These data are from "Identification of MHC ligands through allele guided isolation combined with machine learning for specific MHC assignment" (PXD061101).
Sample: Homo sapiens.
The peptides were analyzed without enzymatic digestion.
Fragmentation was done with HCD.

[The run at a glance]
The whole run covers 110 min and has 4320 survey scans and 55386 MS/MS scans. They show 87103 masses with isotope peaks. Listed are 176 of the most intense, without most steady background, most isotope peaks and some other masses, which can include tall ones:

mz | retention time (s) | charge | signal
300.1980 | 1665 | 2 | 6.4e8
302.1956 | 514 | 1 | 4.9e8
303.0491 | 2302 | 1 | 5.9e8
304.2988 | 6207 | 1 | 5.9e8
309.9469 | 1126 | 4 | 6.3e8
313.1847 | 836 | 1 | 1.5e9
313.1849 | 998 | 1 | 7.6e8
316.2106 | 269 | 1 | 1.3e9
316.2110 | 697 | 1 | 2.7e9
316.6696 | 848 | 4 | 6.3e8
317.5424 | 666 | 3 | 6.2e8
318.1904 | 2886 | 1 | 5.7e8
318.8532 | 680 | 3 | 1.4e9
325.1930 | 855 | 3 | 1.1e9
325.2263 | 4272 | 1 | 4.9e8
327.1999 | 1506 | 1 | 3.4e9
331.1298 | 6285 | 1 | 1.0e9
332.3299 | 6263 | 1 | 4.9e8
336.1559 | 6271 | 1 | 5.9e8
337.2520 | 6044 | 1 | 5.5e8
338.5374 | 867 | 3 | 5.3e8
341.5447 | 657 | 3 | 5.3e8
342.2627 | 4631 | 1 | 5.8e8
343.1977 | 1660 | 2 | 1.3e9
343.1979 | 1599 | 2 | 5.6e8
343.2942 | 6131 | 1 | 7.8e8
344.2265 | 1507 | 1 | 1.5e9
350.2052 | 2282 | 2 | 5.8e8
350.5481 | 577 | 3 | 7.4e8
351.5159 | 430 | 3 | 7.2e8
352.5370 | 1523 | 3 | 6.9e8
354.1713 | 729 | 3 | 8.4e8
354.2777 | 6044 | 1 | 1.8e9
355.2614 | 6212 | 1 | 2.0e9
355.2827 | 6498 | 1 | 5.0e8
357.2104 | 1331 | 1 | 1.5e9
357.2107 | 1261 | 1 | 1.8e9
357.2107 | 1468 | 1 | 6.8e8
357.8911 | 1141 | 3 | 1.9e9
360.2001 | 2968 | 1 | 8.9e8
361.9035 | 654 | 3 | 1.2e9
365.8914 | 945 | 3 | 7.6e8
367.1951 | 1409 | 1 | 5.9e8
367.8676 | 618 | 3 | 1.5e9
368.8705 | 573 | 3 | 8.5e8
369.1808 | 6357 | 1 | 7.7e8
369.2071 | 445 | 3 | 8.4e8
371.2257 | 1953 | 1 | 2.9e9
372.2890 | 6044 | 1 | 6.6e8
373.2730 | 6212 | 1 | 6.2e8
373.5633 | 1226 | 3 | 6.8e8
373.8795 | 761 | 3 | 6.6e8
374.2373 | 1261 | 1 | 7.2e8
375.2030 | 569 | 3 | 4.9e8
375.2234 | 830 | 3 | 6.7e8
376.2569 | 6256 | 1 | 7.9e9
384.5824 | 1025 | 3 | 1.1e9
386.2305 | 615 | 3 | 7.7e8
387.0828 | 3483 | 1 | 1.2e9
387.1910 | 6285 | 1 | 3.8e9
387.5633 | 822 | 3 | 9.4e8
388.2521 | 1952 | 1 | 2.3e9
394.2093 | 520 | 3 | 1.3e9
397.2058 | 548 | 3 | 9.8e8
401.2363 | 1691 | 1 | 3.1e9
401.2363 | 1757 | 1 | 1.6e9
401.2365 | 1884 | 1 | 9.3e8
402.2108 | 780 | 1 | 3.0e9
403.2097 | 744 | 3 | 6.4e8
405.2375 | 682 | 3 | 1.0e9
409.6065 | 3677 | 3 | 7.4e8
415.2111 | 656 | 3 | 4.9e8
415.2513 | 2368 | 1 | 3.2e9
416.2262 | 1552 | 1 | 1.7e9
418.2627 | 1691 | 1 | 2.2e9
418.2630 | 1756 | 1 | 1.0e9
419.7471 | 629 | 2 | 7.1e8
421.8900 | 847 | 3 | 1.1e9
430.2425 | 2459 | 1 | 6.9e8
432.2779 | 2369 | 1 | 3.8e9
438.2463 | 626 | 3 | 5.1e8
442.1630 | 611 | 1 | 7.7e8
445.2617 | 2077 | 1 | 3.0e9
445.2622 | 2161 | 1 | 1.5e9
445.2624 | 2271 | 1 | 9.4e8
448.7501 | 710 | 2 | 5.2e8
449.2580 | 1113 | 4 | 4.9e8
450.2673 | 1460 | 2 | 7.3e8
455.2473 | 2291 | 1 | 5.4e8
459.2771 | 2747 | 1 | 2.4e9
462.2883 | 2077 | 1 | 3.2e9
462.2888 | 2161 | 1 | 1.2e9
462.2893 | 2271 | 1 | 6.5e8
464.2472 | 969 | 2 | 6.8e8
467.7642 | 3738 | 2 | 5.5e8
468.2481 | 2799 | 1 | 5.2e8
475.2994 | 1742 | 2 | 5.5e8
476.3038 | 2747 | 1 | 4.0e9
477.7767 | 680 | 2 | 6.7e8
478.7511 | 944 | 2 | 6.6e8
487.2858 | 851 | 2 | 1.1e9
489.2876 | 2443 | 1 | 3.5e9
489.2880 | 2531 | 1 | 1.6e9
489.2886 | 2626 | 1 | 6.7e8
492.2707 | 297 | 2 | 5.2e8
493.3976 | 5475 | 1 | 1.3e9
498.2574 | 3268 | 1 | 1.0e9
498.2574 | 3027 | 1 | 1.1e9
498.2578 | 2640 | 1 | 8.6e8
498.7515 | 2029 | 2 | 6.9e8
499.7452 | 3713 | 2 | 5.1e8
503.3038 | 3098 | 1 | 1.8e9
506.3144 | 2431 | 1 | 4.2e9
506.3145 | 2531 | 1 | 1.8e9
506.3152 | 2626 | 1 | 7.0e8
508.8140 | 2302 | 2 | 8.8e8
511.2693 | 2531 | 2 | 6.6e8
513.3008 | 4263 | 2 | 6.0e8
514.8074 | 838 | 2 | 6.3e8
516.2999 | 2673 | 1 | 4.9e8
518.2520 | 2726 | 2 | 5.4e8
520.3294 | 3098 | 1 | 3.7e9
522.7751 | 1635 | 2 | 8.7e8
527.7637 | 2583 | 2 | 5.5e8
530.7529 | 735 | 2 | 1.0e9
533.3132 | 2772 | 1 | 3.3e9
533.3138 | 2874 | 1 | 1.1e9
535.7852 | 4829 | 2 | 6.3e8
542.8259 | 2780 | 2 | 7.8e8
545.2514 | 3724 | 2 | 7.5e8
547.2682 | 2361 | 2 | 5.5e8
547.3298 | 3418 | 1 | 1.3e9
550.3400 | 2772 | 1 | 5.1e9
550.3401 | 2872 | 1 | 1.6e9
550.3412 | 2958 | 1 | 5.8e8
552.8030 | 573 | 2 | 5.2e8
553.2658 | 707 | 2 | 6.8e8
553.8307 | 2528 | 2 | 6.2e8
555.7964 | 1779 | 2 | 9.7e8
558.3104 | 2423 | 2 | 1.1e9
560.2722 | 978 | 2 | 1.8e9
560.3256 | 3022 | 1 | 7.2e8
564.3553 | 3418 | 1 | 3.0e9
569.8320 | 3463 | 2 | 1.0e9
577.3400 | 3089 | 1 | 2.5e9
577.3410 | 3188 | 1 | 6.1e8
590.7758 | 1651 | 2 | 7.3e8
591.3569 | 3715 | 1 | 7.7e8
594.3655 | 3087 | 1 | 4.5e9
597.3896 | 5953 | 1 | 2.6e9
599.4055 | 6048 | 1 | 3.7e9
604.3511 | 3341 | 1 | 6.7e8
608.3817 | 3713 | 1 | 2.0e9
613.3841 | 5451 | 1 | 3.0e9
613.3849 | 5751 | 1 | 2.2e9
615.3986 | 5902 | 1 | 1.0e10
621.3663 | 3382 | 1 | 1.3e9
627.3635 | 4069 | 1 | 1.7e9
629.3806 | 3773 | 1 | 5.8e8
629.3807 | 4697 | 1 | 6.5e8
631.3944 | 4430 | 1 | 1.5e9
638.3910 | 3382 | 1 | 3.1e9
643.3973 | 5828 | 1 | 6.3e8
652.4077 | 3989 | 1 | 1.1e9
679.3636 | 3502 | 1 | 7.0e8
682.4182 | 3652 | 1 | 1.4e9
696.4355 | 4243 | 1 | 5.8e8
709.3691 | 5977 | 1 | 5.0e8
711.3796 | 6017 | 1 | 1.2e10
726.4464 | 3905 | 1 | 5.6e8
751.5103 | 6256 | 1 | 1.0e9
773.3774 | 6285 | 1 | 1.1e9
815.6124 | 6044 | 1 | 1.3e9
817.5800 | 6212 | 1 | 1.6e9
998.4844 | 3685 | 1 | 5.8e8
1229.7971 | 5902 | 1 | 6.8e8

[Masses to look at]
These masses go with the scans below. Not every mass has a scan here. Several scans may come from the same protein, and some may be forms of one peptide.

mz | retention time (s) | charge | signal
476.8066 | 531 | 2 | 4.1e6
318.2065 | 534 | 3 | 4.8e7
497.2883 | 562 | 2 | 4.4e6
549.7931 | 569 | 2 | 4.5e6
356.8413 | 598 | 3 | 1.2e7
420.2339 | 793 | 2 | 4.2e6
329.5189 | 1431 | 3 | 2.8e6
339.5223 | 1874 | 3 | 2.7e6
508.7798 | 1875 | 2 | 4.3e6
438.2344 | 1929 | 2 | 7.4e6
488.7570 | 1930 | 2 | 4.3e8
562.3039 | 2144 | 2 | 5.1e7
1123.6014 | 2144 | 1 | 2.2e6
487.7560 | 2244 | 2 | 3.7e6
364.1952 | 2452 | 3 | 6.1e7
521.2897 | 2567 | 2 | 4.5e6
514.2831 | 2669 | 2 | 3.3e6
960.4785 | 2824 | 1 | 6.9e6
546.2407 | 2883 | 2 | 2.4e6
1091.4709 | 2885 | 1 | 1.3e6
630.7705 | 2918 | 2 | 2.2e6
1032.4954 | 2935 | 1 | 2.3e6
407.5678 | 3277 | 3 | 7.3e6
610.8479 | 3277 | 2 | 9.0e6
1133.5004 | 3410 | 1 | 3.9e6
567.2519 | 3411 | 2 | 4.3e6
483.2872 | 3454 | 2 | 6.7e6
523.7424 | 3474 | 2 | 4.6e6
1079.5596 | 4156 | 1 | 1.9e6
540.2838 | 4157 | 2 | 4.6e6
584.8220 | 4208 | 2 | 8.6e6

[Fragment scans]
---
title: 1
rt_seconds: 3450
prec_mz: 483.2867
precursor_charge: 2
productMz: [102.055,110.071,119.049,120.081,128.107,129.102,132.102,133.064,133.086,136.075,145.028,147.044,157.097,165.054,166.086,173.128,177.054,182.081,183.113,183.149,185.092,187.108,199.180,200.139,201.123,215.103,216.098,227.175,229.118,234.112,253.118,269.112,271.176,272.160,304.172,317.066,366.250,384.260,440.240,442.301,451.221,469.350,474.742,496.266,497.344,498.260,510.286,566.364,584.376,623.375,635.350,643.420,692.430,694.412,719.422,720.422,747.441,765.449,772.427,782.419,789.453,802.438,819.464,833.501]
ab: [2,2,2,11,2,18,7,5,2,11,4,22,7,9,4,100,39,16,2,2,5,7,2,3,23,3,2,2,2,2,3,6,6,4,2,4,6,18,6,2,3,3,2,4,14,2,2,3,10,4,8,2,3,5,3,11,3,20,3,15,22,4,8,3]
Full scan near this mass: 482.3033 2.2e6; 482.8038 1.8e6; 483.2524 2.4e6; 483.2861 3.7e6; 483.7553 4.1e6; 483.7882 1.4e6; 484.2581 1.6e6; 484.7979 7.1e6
Assignments: 182.081 -> y1 | 269.112 -> y2 | 623.375 -> y5 | 694.412 -> y6 | 765.449 -> y7 | 201.123 -> b2 | 272.160 -> b3 | 584.376 -> b6 | 747.441 -> y7-H2O | 183.113 -> b2-H2O | 566.364 -> b6-H2O | 173.128 -> a2 | 271.176 -> AAK internal | 384.260 -> IAAK internal | 442.301 -> KILS internal | 136.075 -> Y immonium
Interpretation: SIAAKILSY
Confidence: confident
Protein: DNA topoisomerase I, mitochondrial (TOP1MT, Q969P6)

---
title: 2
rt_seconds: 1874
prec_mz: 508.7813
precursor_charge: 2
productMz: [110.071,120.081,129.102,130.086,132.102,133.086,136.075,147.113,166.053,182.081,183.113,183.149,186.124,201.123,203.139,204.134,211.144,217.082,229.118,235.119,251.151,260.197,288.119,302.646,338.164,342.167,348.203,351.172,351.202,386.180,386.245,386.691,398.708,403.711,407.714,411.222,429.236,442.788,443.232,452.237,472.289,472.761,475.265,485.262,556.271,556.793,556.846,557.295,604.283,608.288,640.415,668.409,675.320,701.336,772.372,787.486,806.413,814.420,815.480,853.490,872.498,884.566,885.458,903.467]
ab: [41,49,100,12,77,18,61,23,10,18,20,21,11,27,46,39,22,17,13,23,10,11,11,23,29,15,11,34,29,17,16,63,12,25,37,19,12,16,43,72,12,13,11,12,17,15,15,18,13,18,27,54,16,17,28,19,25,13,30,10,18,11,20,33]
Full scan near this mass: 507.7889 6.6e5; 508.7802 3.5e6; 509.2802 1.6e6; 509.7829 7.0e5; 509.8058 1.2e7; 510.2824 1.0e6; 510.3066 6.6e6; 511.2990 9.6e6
Assignments: 132.102 -> y1 | 203.139 -> y2 | 556.271 -> y5 | 806.413 -> y7 | 403.711 -> y7 2+ | 903.467 -> y8 | 452.237 -> y8 2+ | 211.144 -> b2 | 348.203 -> b3 | 814.420 -> b7 | 407.714 -> b7 2+ | 885.458 -> b8 | 443.232 -> b8 2+ | 398.708 -> b7-H2O 2+ | 183.149 -> a2 | 288.119 -> SEA internal | 485.262 -> PHLH internal | 701.336 -> PHLHSE internal | 110.071 -> H immonium
Interpretation: IPHLHSEAL
Confidence: confident
Protein: Vacuolar protein sorting-associated protein 8 homolog (VPS8, Q8N3P4)

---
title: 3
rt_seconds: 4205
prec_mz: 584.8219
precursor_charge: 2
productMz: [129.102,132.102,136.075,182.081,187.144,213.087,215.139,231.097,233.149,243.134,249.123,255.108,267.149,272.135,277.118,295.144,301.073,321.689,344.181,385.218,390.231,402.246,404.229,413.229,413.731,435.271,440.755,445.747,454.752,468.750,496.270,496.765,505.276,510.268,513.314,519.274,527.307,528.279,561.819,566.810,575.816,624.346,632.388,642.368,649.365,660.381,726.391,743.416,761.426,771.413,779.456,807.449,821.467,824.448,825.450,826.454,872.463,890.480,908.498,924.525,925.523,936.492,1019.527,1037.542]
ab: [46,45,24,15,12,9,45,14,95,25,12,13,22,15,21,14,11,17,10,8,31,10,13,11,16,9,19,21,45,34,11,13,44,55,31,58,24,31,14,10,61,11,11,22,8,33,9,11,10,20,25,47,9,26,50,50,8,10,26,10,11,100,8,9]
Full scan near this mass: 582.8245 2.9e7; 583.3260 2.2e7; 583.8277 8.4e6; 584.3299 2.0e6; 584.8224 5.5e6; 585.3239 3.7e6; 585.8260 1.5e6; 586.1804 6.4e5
Assignments: 132.102 -> y1 | 233.149 -> y2 | 527.307 -> y8 2+ | 272.135 -> b2 | 385.218 -> b3 | 513.314 -> b4 | 660.381 -> b5 | 807.449 -> b6 | 404.229 -> b6 2+ | 936.492 -> b7 | 468.750 -> b7 2+ | 1037.542 -> b8 | 519.274 -> b8 2+ | 215.139 -> y2-H2O | 344.181 -> y3-H2O | 255.108 -> b2-NH3 | 642.368 -> b5-H2O | 321.689 -> b5-H2O 2+ | 1019.527 -> b8-H2O | 510.268 -> b8-H2O 2+ | 632.388 -> a5 | 779.456 -> a6 | 908.498 -> a7 | 575.816 -> parent-H2O 2+ | 213.087 -> ET-H2O internal | 231.097 -> ET internal | 249.123 -> FE-CO internal | 267.149 -> FF-CO internal | 277.118 -> FE internal | 295.144 -> FF internal
Interpretation: DRLKFFETL
Confidence: confident
Protein: Mitogen-activated protein kinase kinase kinase 4 (MAP3K4, Q9Y6R4)

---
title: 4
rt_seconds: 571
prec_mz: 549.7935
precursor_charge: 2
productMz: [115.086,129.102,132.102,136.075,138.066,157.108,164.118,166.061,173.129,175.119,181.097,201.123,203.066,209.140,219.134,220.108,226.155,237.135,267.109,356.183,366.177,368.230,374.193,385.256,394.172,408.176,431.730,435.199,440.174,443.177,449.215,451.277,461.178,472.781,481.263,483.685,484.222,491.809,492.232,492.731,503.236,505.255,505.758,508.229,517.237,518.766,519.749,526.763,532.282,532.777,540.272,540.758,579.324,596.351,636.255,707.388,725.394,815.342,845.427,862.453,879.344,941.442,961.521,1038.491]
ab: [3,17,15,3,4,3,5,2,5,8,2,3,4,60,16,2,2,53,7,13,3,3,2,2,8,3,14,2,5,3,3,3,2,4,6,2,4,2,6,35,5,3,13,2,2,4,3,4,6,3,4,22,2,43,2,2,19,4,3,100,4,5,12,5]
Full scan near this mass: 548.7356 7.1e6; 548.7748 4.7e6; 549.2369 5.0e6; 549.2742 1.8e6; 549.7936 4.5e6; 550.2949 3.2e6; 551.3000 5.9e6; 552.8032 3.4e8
Assignments: 175.119 -> y1 | 385.256 -> y3 | 596.351 -> y5 | 725.394 -> y6 | 862.453 -> y7 | 431.730 -> y7 2+ | 961.521 -> y8 | 481.263 -> y8 2+ | 237.135 -> b2 | 374.193 -> b3 | 503.236 -> b4 | 157.108 -> y1-H2O | 368.230 -> y3-NH3 | 579.324 -> y5-NH3 | 707.388 -> y6-H2O | 845.427 -> y7-NH3 | 356.183 -> b3-H2O | 209.140 -> a2 | 267.109 -> HE internal | 366.177 -> VHE internal
Interpretation: HVHEPNPLR
Confidence: confident
Protein: Eukaryotic translation initiation factor 2-alpha kinase 1 (EIF2AK1, Q9BQI3)

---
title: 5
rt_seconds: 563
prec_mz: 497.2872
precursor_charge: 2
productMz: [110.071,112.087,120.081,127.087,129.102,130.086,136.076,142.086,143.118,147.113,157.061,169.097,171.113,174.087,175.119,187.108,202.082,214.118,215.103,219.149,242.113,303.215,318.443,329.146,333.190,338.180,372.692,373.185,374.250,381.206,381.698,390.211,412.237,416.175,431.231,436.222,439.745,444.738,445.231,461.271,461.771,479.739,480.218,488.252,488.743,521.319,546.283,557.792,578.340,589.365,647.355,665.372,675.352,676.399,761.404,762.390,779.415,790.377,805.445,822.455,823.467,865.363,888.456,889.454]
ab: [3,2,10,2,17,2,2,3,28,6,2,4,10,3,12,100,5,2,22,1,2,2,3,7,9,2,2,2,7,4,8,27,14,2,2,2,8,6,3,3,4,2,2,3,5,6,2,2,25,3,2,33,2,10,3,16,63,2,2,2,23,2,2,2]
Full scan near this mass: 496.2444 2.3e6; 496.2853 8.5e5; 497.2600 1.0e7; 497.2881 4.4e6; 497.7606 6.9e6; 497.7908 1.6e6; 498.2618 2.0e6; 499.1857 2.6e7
Assignments: 147.113 -> y1 | 461.271 -> y4 | 589.365 -> y5 | 676.399 -> y6 | 823.467 -> y7 | 412.237 -> y7 2+ | 461.771 -> y8 2+ | 171.113 -> b2 | 129.102 -> y1-H2O | 130.086 -> y1-NH3 | 143.118 -> a2 | 120.081 -> F immonium
Interpretation: AVFSKSVQK
Confidence: probable
Protein: Breast cancer type 1 susceptibility protein (BRCA1, P38398)
Probable second peptide in the scan: DVNSGFAKR (2+, m/z 497.26): 175.119 -> y1 | 215.103 -> b2 | 303.215 -> y2 | 329.146 -> b3 | 374.250 -> y3 | 416.175 -> b4 | 521.319 -> y4 | 578.340 -> y5 | 665.372 -> y6 | 779.415 -> y7

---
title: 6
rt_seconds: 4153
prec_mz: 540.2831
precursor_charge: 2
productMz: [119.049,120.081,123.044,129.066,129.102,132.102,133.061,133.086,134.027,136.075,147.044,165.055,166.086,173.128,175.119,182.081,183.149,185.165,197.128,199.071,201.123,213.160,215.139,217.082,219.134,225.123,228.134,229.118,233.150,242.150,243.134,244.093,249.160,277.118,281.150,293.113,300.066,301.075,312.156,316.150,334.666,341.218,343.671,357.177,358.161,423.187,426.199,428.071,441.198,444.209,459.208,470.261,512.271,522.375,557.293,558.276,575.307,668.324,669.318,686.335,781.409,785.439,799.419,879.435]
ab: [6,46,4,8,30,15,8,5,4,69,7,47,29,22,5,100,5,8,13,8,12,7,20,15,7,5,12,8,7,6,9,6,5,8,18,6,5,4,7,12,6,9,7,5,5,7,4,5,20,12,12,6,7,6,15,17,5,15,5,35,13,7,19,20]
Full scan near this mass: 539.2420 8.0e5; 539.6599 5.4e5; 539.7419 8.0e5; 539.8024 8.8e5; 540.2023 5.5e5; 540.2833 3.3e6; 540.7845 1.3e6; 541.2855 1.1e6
Assignments: 182.081 -> y1 | 281.150 -> y2 | 243.134 -> b2 | 459.208 -> b4 | 558.276 -> b5 | 686.335 -> b6 | 799.419 -> b7 | 225.123 -> b2-H2O | 312.156 -> b3-H2O | 441.198 -> b4-H2O | 668.324 -> b6-H2O | 781.409 -> b7-H2O | 215.139 -> a2 | 173.128 -> IS-CO internal | 185.165 -> LV-CO internal | 199.071 -> SE-H2O internal | 201.123 -> IS internal | 213.160 -> LV internal | 217.082 -> SE internal | 228.134 -> VQ internal | 229.118 -> EV internal | 242.150 -> QL internal | 316.150 -> SEV internal | 341.218 -> VQL internal | 357.177 -> EVQ internal | 444.209 -> SEVQ internal | 470.261 -> EVQL internal | 136.075 -> Y immonium
Interpretation: EISEVQLVY
Confidence: confident
Protein: Vacuolar protein sorting-associated protein 8 homolog (VPS8, Q8N3P4)

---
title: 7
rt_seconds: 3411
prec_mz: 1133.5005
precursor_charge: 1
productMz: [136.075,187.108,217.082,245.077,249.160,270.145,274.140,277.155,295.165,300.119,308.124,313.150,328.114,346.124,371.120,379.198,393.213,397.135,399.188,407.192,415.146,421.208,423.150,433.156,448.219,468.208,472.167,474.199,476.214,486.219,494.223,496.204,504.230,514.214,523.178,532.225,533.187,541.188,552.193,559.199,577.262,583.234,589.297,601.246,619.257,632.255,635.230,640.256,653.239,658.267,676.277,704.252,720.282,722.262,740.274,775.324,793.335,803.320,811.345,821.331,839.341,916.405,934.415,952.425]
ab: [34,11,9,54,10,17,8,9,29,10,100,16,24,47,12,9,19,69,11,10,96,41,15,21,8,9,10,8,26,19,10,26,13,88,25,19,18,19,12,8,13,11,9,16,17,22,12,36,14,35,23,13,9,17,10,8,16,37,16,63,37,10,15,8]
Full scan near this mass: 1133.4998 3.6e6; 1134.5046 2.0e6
Assignments: 295.165 -> y2 | 245.077 -> b2 | 346.124 -> b3 | 433.156 -> b4 | 532.225 -> b5 | 619.257 -> b6 | 676.277 -> b7 | 839.341 -> b8 | 952.425 -> b9 | 277.155 -> y2-H2O | 514.214 -> b5-H2O | 601.246 -> b6-H2O | 658.267 -> b7-H2O | 821.331 -> b8-H2O | 934.415 -> b9-H2O | 217.082 -> a2 | 504.230 -> a5 | 811.345 -> a8 | 274.140 -> SVS internal | 308.124 -> SGY internal | 407.192 -> VSGY internal | 421.208 -> SGYI internal | 136.075 -> Y immonium
Interpretation: DETSVSGYIY
Confidence: confident
Protein: Regulator of nonsense transcripts 1 (UPF1, Q92900)

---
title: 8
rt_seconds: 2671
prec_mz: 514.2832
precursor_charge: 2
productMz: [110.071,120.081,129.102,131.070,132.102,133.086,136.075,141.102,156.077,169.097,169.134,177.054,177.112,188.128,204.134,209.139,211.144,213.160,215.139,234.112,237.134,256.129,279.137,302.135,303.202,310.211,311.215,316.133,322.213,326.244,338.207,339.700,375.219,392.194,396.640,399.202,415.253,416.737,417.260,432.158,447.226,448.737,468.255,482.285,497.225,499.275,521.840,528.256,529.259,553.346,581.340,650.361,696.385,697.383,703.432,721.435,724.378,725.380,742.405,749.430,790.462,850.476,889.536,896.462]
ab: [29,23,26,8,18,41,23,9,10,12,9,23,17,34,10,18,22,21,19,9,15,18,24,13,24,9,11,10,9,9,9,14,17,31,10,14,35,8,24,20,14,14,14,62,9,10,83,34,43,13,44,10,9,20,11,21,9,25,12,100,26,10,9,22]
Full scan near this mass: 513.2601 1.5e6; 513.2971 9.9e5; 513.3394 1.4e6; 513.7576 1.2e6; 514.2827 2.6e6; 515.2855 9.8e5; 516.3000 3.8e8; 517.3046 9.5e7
Assignments: 132.102 -> y1 | 279.137 -> y2 | 447.226 -> y4 | 468.255 -> b4 | 581.340 -> b5 | 339.700 -> b6 2+ | 749.430 -> b7 | 375.219 -> b7 2+ | 896.462 -> b8 | 448.737 -> b8 2+ | 215.139 -> y2-CH4SO | 169.134 -> a2 | 553.346 -> a5 | 721.435 -> a7 | 482.285 -> parent-CH4SO 2+ | 316.133 -> PAM[Oxidation] internal | 650.361 -> PRDIPA internal
Interpretation: VPRDIPAM[Oxidation]L
Confidence: confident
Protein: Protein YIPF3 (YIPF3, Q9GZM5)

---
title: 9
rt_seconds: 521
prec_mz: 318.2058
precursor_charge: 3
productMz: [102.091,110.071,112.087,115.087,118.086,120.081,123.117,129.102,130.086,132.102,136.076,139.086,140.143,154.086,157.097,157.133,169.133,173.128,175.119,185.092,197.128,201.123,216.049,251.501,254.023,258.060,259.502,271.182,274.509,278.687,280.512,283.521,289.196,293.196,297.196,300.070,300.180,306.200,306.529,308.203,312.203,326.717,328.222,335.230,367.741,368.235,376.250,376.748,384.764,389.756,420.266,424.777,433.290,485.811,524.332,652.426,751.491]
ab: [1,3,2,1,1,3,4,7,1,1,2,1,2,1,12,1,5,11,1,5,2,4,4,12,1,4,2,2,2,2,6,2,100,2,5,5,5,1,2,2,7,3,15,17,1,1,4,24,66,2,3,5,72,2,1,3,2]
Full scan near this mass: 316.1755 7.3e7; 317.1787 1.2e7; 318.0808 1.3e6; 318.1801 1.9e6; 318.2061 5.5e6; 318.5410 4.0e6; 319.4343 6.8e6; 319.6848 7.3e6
Assignments: 132.102 -> y1 | 271.182 -> y4 2+ | 335.230 -> y5 2+ | 384.764 -> y6 2+ | 433.290 -> y7 2+ | 289.196 -> y7 3+ | 185.092 -> b2 | 524.332 -> y4-NH3 | 652.426 -> y5-NH3 | 326.717 -> y5-NH3 2+ | 751.491 -> y6-NH3 | 376.250 -> y6-NH3 2+ | 424.777 -> y7-NH3 2+ | 157.097 -> a2 | 312.203 -> parent-H2O 3+ | 169.133 -> PV-CO internal | 197.128 -> PV internal | 112.087 -> R-NH3 immonium
Interpretation: SPVKRPRL
Confidence: probable
Protein: AN1-type zinc finger protein 3 (ZFAND3, Q9H8U3)

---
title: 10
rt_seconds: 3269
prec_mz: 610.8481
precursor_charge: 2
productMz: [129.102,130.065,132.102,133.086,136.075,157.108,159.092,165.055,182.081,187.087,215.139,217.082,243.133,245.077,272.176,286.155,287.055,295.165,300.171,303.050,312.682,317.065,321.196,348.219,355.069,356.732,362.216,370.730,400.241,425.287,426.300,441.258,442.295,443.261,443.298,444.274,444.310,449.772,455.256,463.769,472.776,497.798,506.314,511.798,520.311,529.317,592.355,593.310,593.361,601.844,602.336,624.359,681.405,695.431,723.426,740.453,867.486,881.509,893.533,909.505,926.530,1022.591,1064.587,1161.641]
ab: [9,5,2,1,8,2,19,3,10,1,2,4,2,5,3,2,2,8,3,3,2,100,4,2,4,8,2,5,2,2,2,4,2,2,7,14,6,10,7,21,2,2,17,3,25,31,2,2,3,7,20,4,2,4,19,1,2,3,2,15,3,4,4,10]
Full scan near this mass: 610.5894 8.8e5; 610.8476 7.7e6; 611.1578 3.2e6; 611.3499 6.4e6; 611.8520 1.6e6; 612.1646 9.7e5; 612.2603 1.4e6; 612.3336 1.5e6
Assignments: 182.081 -> y1 | 295.165 -> y2 | 1064.587 -> y8 | 400.241 -> b3 | 321.196 -> b5 2+ | 740.453 -> b6 | 370.730 -> b6 2+ | 926.530 -> b7 | 463.769 -> b7 2+ | 520.311 -> b8 2+ | 624.359 -> b5-NH3 | 312.682 -> b5-NH3 2+ | 723.426 -> b6-NH3 | 362.216 -> b6-NH3 2+ | 909.505 -> b7-NH3 | 455.256 -> b7-NH3 2+ | 1022.591 -> b8-NH3 | 511.798 -> b8-NH3 2+ | 601.844 -> parent-H2O 2+ | 602.336 -> parent-NH3 2+ | 272.176 -> WL-CO internal | 286.155 -> VW internal | 300.171 -> WL internal | 136.075 -> Y immonium | 159.092 -> W immonium
Interpretation: RSRIQVWLY
Confidence: confident
Protein: Small nuclear ribonucleoprotein E (SNRPE, P62304)

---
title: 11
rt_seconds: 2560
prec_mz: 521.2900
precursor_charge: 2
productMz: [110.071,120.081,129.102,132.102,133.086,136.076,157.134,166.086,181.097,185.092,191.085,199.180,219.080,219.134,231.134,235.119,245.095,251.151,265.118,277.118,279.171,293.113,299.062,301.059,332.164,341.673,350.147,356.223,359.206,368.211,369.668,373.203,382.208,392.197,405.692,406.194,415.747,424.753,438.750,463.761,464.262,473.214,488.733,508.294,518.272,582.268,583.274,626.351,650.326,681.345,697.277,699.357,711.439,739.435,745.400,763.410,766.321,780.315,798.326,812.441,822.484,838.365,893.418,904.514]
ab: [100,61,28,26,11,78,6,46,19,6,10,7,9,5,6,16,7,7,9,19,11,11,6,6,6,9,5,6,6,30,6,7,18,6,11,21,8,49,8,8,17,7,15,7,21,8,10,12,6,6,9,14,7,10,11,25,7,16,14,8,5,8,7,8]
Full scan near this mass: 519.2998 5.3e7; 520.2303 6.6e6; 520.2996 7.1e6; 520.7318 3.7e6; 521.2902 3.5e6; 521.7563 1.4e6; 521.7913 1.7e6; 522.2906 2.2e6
Assignments: 166.086 -> y1 | 279.171 -> y2 | 904.514 -> y8 | 235.119 -> b2 | 350.147 -> b3 | 650.326 -> b6 | 763.410 -> b7 | 382.208 -> b7 2+ | 438.750 -> b8 2+ | 745.400 -> b7-H2O | 373.203 -> b7-H2O 2+ | 626.351 -> PDKTAL internal | 110.071 -> H immonium | 120.081 -> F immonium
Interpretation: HPDKTALIF
Confidence: confident
Protein: Long-chain fatty acid transport protein 4 (SLC27A4, Q6P1M0)

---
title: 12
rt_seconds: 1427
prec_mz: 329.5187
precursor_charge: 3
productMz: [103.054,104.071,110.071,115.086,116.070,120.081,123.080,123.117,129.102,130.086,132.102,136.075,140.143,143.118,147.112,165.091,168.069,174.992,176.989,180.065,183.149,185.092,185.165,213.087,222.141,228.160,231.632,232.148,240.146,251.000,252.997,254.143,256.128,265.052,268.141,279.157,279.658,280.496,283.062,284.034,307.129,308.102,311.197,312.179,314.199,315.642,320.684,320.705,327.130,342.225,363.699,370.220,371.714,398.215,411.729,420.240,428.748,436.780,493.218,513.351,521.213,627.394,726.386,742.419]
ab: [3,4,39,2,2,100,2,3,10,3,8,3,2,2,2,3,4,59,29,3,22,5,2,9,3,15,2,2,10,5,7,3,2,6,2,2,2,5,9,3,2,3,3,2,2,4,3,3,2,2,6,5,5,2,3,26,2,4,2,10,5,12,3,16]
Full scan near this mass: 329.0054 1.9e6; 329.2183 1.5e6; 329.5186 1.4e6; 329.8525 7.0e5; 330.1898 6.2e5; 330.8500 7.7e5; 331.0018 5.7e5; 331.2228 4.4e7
Assignments: 132.102 -> y1 | 513.351 -> y4 | 627.394 -> y5 | 314.199 -> y5 2+ | 742.419 -> y6 | 371.714 -> y6 2+ | 420.240 -> y7 2+ | 280.496 -> y7 3+ | 411.729 -> y7-NH3 2+ | 327.130 -> PDN internal | 120.081 -> F immonium
Interpretation: FPDNPRKL
Confidence: confident
Protein: WD repeat domain phosphoinositide-interacting protein 4 (WDR45, Q9Y484)

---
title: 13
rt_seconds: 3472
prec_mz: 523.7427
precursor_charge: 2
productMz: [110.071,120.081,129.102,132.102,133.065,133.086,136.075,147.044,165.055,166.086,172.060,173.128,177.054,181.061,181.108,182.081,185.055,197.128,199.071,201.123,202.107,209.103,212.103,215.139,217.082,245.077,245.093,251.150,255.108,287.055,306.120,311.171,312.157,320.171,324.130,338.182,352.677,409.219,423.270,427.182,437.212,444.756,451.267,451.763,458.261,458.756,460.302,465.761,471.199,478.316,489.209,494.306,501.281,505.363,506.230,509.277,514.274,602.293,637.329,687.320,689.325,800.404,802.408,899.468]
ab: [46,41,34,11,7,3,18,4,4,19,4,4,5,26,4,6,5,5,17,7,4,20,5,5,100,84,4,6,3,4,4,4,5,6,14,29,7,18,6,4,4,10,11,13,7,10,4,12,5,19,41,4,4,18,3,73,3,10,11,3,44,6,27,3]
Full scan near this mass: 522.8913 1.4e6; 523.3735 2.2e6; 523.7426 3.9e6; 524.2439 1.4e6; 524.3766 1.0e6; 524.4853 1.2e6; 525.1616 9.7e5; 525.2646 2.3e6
Assignments: 166.086 -> y1 | 489.209 -> y4 | 602.293 -> y5 | 689.325 -> y6 | 802.408 -> y7 | 245.077 -> b2 | 471.199 -> y4-H2O | 427.182 -> b4-H2O | 217.082 -> a2 | 173.128 -> IS-CO internal | 181.108 -> HA-CO internal | 201.123 -> IS internal | 209.103 -> HA internal | 251.150 -> IH internal | 320.171 -> SIH-H2O internal | 324.130 -> HAD internal | 338.182 -> SIH internal | 409.219 -> SIHA internal | 437.212 -> IHAD internal | 451.267 -> ISIH internal | 110.071 -> H immonium | 120.081 -> F immonium
Interpretation: DEISIHADF
Confidence: confident
Protein: Thioredoxin-interacting protein (TXNIP, Q9H3M7)

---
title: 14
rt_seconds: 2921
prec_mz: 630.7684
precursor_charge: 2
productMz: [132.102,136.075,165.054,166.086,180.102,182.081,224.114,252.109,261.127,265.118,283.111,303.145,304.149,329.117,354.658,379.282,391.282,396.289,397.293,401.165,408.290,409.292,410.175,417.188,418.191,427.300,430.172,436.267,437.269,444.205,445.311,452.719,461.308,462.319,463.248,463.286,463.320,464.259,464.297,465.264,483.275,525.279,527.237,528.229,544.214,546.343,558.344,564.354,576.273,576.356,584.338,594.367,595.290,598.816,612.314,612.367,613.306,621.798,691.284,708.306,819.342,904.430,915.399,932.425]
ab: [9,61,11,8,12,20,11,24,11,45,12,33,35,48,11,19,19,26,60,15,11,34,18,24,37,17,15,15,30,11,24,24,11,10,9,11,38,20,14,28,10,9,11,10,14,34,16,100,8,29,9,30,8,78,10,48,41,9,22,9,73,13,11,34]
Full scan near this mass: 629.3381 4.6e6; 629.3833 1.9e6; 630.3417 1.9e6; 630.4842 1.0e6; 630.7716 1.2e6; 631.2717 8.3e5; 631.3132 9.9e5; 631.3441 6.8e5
Assignments: 182.081 -> y1 | 329.117 -> y2 | 430.172 -> b3 | 544.214 -> b4 | 691.284 -> b5 | 819.342 -> b6 | 410.175 -> b6 2+ | 932.425 -> b7 | 401.165 -> b6-H2O 2+ | 915.399 -> b7-NH3 | 265.118 -> a2 | 904.430 -> a7 | 527.237 -> HNFQ internal | 136.075 -> Y immonium
Interpretation: YEHNFQIM[Oxidation]Y
Confidence: confident
Protein: Mitogen-activated protein kinase kinase kinase 4 (MAP3K4, Q9Y6R4)

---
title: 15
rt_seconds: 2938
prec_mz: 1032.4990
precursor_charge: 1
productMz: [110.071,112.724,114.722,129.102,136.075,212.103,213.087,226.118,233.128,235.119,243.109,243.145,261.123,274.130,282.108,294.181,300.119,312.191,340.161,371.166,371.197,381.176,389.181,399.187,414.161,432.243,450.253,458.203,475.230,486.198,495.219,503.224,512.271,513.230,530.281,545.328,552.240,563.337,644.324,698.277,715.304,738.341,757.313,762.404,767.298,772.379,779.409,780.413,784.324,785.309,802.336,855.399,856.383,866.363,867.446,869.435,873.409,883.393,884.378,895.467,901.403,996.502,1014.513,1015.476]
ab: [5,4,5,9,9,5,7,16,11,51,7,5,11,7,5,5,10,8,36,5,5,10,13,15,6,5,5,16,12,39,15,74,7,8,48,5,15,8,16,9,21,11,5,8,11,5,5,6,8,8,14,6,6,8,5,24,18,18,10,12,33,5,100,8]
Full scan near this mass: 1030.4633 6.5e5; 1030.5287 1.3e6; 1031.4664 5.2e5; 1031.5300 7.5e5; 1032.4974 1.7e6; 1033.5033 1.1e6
Assignments: 530.281 -> y5 | 644.324 -> y6 | 772.379 -> y7 | 869.435 -> y8 | 261.123 -> b2 | 389.181 -> b3 | 503.224 -> b4 | 715.304 -> b6 | 802.336 -> b7 | 901.403 -> b8 | 512.271 -> y5-H2O | 486.198 -> b4-NH3 | 698.277 -> b6-NH3 | 784.324 -> b7-H2O | 785.309 -> b7-NH3 | 883.393 -> b8-H2O | 884.378 -> b8-NH3 | 233.128 -> a2 | 475.230 -> a4 | 873.409 -> a8 | 1015.476 -> parent-NH3 | 212.103 -> NP internal | 213.087 -> PD internal | 226.118 -> PQ internal | 243.109 -> QN internal | 282.108 -> PDS-H2O internal | 300.119 -> PDS internal | 340.161 -> PQN internal | 399.187 -> PDSV internal | 414.161 -> NPDS internal | 552.240 -> PQNPD internal | 136.075 -> Y immonium
Interpretation: YPQNPDSVL
Confidence: confident
Protein: Signal transducer and activator of transcription 5B (STAT5B, P51692)

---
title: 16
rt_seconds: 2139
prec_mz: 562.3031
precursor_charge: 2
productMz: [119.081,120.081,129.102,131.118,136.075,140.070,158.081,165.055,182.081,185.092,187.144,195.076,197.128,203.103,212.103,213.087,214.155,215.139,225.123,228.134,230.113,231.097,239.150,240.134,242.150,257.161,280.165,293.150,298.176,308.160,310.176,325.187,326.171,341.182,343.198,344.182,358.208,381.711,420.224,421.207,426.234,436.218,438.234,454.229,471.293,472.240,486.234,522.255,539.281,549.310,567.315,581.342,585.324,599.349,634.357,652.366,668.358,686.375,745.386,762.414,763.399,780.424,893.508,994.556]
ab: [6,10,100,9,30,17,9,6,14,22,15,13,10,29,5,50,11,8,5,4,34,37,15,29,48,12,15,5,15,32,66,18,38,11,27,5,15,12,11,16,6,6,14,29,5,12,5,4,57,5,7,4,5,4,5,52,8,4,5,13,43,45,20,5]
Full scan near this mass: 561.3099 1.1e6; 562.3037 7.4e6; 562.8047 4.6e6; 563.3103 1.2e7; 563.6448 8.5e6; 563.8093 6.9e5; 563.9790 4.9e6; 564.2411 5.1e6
Assignments: 182.081 -> y1 | 310.176 -> y2 | 438.234 -> y3 | 539.281 -> y4 | 652.366 -> y5 | 780.424 -> y6 | 893.508 -> y7 | 994.556 -> y8 | 231.097 -> b2 | 344.182 -> b3 | 472.240 -> b4 | 585.324 -> b5 | 686.375 -> b6 | 293.150 -> y2-NH3 | 420.224 -> y3-H2O | 421.207 -> y3-NH3 | 522.255 -> y4-NH3 | 634.357 -> y5-H2O | 762.414 -> y6-H2O | 763.399 -> y6-NH3 | 381.711 -> y6-H2O 2+ | 213.087 -> b2-H2O | 326.171 -> b3-H2O | 454.229 -> b4-H2O | 567.315 -> b5-H2O | 668.358 -> b6-H2O | 203.103 -> a2 | 187.144 -> TI-CO internal | 197.128 -> TI-H2O internal | 212.103 -> TQ-H2O internal | 214.155 -> IQ-CO internal | 215.139 -> TI internal | 230.113 -> TQ internal | 242.150 -> IQ internal | 257.161 -> QK internal | 325.187 -> TIQ-H2O internal | 343.198 -> TIQ internal | 358.208 -> TQK internal | 471.293 -> ITQK internal | 136.075 -> Y immonium
Interpretation: ETIQITQKY
Confidence: confident
Protein: Vacuolar protein sorting-associated protein 8 homolog (VPS8, Q8N3P4)

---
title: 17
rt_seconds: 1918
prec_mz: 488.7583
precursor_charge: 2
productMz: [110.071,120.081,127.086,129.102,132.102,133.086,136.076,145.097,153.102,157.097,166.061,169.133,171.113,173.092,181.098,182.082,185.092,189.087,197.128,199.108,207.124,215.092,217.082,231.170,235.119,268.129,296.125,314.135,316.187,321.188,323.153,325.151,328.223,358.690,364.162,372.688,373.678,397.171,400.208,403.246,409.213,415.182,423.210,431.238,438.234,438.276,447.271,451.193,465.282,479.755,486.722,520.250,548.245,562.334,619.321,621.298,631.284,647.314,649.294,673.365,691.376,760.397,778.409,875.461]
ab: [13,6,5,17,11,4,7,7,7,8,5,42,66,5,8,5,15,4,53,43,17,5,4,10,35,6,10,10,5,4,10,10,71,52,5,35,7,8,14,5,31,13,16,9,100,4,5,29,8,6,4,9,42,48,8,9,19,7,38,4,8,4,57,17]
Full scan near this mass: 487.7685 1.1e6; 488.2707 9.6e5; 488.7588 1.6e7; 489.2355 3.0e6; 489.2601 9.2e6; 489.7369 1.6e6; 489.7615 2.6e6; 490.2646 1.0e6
Assignments: 132.102 -> y1 | 231.170 -> y2 | 328.223 -> y3 | 465.282 -> y4 | 562.334 -> y5 | 691.376 -> y6 | 778.409 -> y7 | 875.461 -> y8 | 438.234 -> y8 2+ | 199.108 -> b2 | 415.182 -> b4 | 649.294 -> b6 | 325.151 -> b6 2+ | 373.678 -> b7 2+ | 423.210 -> b8 2+ | 447.271 -> y4-H2O | 673.365 -> y6-H2O | 760.397 -> y7-H2O | 181.098 -> b2-H2O | 268.129 -> b3-H2O | 397.171 -> b4-H2O | 631.284 -> b6-H2O | 171.113 -> a2 | 621.298 -> a6 | 479.755 -> parent-H2O 2+ | 157.097 -> PS-CO internal | 169.133 -> PV-CO internal | 185.092 -> PS internal | 189.087 -> SE-CO internal | 197.128 -> PV internal | 207.124 -> PH-CO internal | 217.082 -> SE internal | 235.119 -> PH internal | 296.125 -> PSE-H2O internal | 314.135 -> PSE internal | 364.162 -> EPH internal | 431.238 -> PHPV internal | 451.193 -> SEPH internal | 548.245 -> PSEPH internal | 110.071 -> H immonium
Interpretation: TPSEPHPVL
Confidence: confident
Protein: YTH domain-containing family protein 2 (YTHDF2, Q9Y5A9)

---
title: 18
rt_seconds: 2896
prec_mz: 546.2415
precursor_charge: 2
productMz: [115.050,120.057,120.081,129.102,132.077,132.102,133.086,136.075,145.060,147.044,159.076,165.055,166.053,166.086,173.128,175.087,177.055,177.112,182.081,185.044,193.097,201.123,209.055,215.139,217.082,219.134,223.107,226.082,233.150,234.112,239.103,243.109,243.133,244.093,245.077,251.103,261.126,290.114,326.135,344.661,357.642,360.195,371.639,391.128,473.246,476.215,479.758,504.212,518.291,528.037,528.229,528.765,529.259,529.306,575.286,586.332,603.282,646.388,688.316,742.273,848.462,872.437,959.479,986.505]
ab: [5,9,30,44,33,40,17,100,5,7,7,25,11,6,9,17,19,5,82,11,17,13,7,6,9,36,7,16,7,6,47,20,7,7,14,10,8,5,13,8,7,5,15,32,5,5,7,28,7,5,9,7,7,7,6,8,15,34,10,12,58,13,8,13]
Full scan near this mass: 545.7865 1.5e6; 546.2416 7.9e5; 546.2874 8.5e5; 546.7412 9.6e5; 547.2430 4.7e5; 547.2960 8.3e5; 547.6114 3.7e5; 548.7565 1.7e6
Assignments: 182.081 -> y1 | 239.103 -> y2 | 326.135 -> y3 | 244.093 -> b2 | 391.128 -> b3 | 504.212 -> b4 | 603.282 -> b5 | 226.082 -> b2-H2O | 476.215 -> a4 | 575.286 -> a5 | 360.195 -> M[Oxidation]LV internal | 136.075 -> Y immonium
Interpretation: NEM[Oxidation]LVYSGY
Confidence: confident
Protein: Phosphatidylinositol 4-phosphate 3-kinase C2 domain-containing subunit alpha (PIK3C2A, O00443)

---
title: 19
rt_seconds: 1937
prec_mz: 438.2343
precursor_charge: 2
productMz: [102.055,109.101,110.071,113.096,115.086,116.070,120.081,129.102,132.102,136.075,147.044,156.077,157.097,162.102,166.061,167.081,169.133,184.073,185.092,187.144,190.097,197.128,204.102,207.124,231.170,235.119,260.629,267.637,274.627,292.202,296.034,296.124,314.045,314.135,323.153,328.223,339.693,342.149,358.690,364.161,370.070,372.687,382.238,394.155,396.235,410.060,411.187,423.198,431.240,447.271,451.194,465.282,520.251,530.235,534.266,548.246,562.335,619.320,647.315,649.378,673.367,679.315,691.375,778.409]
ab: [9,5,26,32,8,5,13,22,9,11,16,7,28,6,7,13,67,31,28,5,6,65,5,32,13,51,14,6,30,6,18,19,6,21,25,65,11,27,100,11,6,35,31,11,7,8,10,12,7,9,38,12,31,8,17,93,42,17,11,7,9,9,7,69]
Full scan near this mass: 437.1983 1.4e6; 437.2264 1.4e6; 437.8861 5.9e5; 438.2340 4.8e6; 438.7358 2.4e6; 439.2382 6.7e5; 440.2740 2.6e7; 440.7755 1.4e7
Relative to scan 17, the neutral mass is about 101.05 Da lighter. Shared peaks include that scan's y1, y2, y3, y4, y5, y6 and y7. Shifted by that mass, divided by the ion's charge: scan 17's b4 to 314.135 (b3 here), b6 to 548.246 (b5 here), b6 2+ to 274.627 (b5 2+ here), b7 2+ to 323.153 (b6 2+ here), b8 2+ to 372.687 (b7 2+ here).
Assignments: 132.102 -> y1 | 231.170 -> y2 | 328.223 -> y3 | 465.282 -> y4 | 562.335 -> y5 | 691.375 -> y6 | 778.409 -> y7 | 185.092 -> b2 | 314.135 -> b3 | 411.187 -> b4 | 548.246 -> b5 | 274.627 -> b5 2+ | 323.153 -> b6 2+ | 372.687 -> b7 2+ | 447.271 -> y4-H2O | 673.367 -> y6-H2O | 167.081 -> b2-H2O | 296.124 -> b3-H2O | 530.235 -> b5-H2O | 157.097 -> a2 | 520.251 -> a5 | 169.133 -> PV-CO internal | 197.128 -> PV internal | 207.124 -> PH-CO internal | 235.119 -> PH internal | 364.161 -> EPH internal | 431.240 -> PHPV internal | 451.194 -> SEPH internal | 102.055 -> E immonium | 110.071 -> H immonium
Interpretation: PSEPHPVL
Confidence: confident
Protein: YTH domain-containing family protein 2 (YTHDF2, Q9Y5A9)

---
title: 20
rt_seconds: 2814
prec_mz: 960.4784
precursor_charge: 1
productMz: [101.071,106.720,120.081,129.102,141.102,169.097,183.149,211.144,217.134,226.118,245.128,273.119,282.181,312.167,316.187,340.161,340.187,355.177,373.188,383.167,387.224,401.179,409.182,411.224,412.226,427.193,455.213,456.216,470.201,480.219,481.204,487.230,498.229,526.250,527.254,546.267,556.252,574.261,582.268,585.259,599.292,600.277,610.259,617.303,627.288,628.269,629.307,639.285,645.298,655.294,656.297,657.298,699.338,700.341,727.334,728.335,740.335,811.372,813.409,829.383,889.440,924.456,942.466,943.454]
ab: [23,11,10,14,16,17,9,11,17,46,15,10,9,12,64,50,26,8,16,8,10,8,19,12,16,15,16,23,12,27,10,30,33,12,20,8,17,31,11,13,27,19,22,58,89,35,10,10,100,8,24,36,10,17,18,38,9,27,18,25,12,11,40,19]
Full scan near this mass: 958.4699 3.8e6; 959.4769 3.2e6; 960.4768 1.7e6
Assignments: 316.187 -> y3 | 387.224 -> y4 | 813.409 -> y8 | 245.128 -> b2 | 373.188 -> b3 | 487.230 -> b4 | 574.261 -> b5 | 645.298 -> b6 | 829.383 -> b8 | 470.201 -> b4-NH3 | 556.252 -> b5-H2O | 627.288 -> b6-H2O | 628.269 -> b6-NH3 | 811.372 -> b8-H2O | 217.134 -> a2 | 546.267 -> a5 | 617.303 -> a6 | 942.466 -> parent-H2O | 943.454 -> parent-NH3 | 141.102 -> AP-CO internal | 169.097 -> AP internal | 226.118 -> PQ internal | 273.119 -> NSA internal | 340.161 -> PQN internal | 401.179 -> QNSA internal | 427.193 -> PQNS internal | 498.229 -> PQNSA internal | 101.071 -> Q immonium | 120.081 -> F immonium
Interpretation: FPQNSAPSL
Confidence: confident
Protein: DnaJ homolog subfamily C member 30, mitochondrial (DNAJC30, Q96LL9)

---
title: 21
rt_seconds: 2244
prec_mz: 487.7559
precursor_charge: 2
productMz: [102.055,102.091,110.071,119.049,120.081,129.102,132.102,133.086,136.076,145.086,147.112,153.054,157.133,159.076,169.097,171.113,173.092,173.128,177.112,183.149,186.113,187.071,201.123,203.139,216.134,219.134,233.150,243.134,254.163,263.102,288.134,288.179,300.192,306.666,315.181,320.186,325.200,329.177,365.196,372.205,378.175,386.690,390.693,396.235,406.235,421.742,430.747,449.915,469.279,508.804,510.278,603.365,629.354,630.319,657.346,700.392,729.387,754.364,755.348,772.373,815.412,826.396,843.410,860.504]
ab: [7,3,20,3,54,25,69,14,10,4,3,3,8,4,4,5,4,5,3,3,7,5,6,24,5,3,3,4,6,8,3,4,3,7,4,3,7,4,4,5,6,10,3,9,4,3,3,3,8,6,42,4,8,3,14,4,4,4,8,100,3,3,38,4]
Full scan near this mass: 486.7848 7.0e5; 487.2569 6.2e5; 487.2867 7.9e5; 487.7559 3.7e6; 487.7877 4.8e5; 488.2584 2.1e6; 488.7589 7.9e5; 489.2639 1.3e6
Assignments: 132.102 -> y1 | 203.139 -> y2 | 254.163 -> b2 | 325.200 -> b3 | 396.235 -> b4 | 510.278 -> b5 | 657.346 -> b6 | 329.177 -> b6 2+ | 772.373 -> b7 | 386.690 -> b7 2+ | 843.410 -> b8 | 754.364 -> b7-H2O | 755.348 -> b7-NH3 | 378.175 -> b7-NH3 2+ | 629.354 -> a6 | 815.412 -> a8 | 159.076 -> DA-CO internal | 169.097 -> PA internal | 187.071 -> DA internal | 263.102 -> FD internal | 120.081 -> F immonium
Interpretation: RPAANFDAI
Confidence: confident
Protein: Annexin A7 (ANXA7, P20073)

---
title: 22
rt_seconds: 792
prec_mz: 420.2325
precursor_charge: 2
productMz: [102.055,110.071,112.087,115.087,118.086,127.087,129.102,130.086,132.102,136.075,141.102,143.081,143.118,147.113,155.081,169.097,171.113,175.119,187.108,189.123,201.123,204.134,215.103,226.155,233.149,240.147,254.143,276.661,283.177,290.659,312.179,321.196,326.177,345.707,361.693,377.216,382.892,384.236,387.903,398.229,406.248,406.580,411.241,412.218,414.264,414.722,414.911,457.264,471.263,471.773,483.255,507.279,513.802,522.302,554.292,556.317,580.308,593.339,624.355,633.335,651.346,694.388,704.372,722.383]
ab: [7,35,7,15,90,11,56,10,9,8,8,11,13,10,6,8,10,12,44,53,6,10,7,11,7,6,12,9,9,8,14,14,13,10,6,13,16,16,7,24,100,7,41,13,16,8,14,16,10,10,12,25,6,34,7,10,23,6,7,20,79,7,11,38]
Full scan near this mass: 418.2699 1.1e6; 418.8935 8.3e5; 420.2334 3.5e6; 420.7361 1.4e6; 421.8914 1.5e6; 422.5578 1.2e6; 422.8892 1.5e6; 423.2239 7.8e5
Assignments: 118.086 -> y1 | 189.123 -> y2 | 155.081 -> b2 | 283.177 -> b3 | 412.218 -> b4 | 580.308 -> b6 | 290.659 -> b6 2+ | 651.346 -> b7 | 326.177 -> b7 2+ | 722.383 -> b8 | 361.693 -> b8 2+ | 171.113 -> y2-H2O | 633.335 -> b7-H2O | 704.372 -> b8-H2O | 127.087 -> a2 | 694.388 -> a8 | 102.055 -> E immonium
Interpretation: GPKEPAAAV
Confidence: probable
Protein: Forkhead box protein K1 (FOXK1, P85037)

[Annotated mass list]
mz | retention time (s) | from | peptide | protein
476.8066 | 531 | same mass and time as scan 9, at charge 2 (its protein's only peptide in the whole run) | SPVKRPRL | ZFAND3 (rests on one peptide)
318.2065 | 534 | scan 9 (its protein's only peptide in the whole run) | SPVKRPRL | ZFAND3 (rests on one peptide)
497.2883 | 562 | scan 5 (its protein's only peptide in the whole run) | AVFSKSVQK | BRCA1 (rests on one peptide)
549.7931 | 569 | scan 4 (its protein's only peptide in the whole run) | HVHEPNPLR | EIF2AK1 (rests on one peptide)
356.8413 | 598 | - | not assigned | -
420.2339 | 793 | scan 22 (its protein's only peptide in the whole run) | GPKEPAAAV | FOXK1 (rests on one peptide)
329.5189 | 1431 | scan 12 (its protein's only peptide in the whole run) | FPDNPRKL | WDR45 (rests on one peptide)
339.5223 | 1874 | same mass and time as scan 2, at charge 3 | IPHLHSEAL | VPS8
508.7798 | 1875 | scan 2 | IPHLHSEAL | VPS8
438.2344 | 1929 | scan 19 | PSEPHPVL | YTHDF2
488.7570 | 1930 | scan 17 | TPSEPHPVL | YTHDF2
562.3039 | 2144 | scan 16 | ETIQITQKY | VPS8
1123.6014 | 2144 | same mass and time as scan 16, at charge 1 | ETIQITQKY | VPS8
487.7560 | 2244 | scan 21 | RPAANFDAI | ANXA7
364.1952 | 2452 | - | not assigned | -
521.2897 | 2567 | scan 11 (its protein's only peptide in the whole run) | HPDKTALIF | SLC27A4 (rests on one peptide)
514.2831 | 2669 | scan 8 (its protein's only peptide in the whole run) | VPRDIPAM[Oxidation]L | YIPF3 (rests on one peptide)
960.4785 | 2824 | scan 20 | FPQNSAPSL | DNAJC30
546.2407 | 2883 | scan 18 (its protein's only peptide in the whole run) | NEM[Oxidation]LVYSGY | PIK3C2A (rests on one peptide)
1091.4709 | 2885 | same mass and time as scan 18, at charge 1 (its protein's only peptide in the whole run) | NEM[Oxidation]LVYSGY | PIK3C2A (rests on one peptide)
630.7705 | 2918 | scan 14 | YEHNFQIM[Oxidation]Y | MAP3K4
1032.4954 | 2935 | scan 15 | YPQNPDSVL | STAT5B
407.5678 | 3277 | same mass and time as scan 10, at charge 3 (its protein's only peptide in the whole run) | RSRIQVWLY | SNRPE (rests on one peptide)
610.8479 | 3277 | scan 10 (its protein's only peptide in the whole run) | RSRIQVWLY | SNRPE (rests on one peptide)
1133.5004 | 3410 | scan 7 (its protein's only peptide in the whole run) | DETSVSGYIY | UPF1 (rests on one peptide)
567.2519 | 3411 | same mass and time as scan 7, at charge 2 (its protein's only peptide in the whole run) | DETSVSGYIY | UPF1 (rests on one peptide)
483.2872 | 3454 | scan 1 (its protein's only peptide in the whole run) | SIAAKILSY | TOP1MT (rests on one peptide)
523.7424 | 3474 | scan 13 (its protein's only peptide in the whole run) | DEISIHADF | TXNIP (rests on one peptide)
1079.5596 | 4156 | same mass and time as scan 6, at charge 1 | EISEVQLVY | VPS8
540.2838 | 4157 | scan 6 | EISEVQLVY | VPS8
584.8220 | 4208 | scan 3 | DRLKFFETL | MAP3K4

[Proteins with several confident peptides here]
- Scans 2, 6 and 16: 3 peptides of Vacuolar protein sorting-associated protein 8 homolog (VPS8, Q8N3P4). These scans cover residues 439-447, 1058-1066 and 1161-1169 of its 1428 residues.
- Scans 3 and 14: 2 peptides of Mitogen-activated protein kinase kinase kinase 4 (MAP3K4, Q9Y6R4). These scans cover residues 221-229 and 1548-1556 of its 1608 residues.
- Scans 17 and 19: 2 peptides of YTH domain-containing family protein 2 (YTHDF2, Q9Y5A9). These scans cover residues 381-389 of its 579 residues.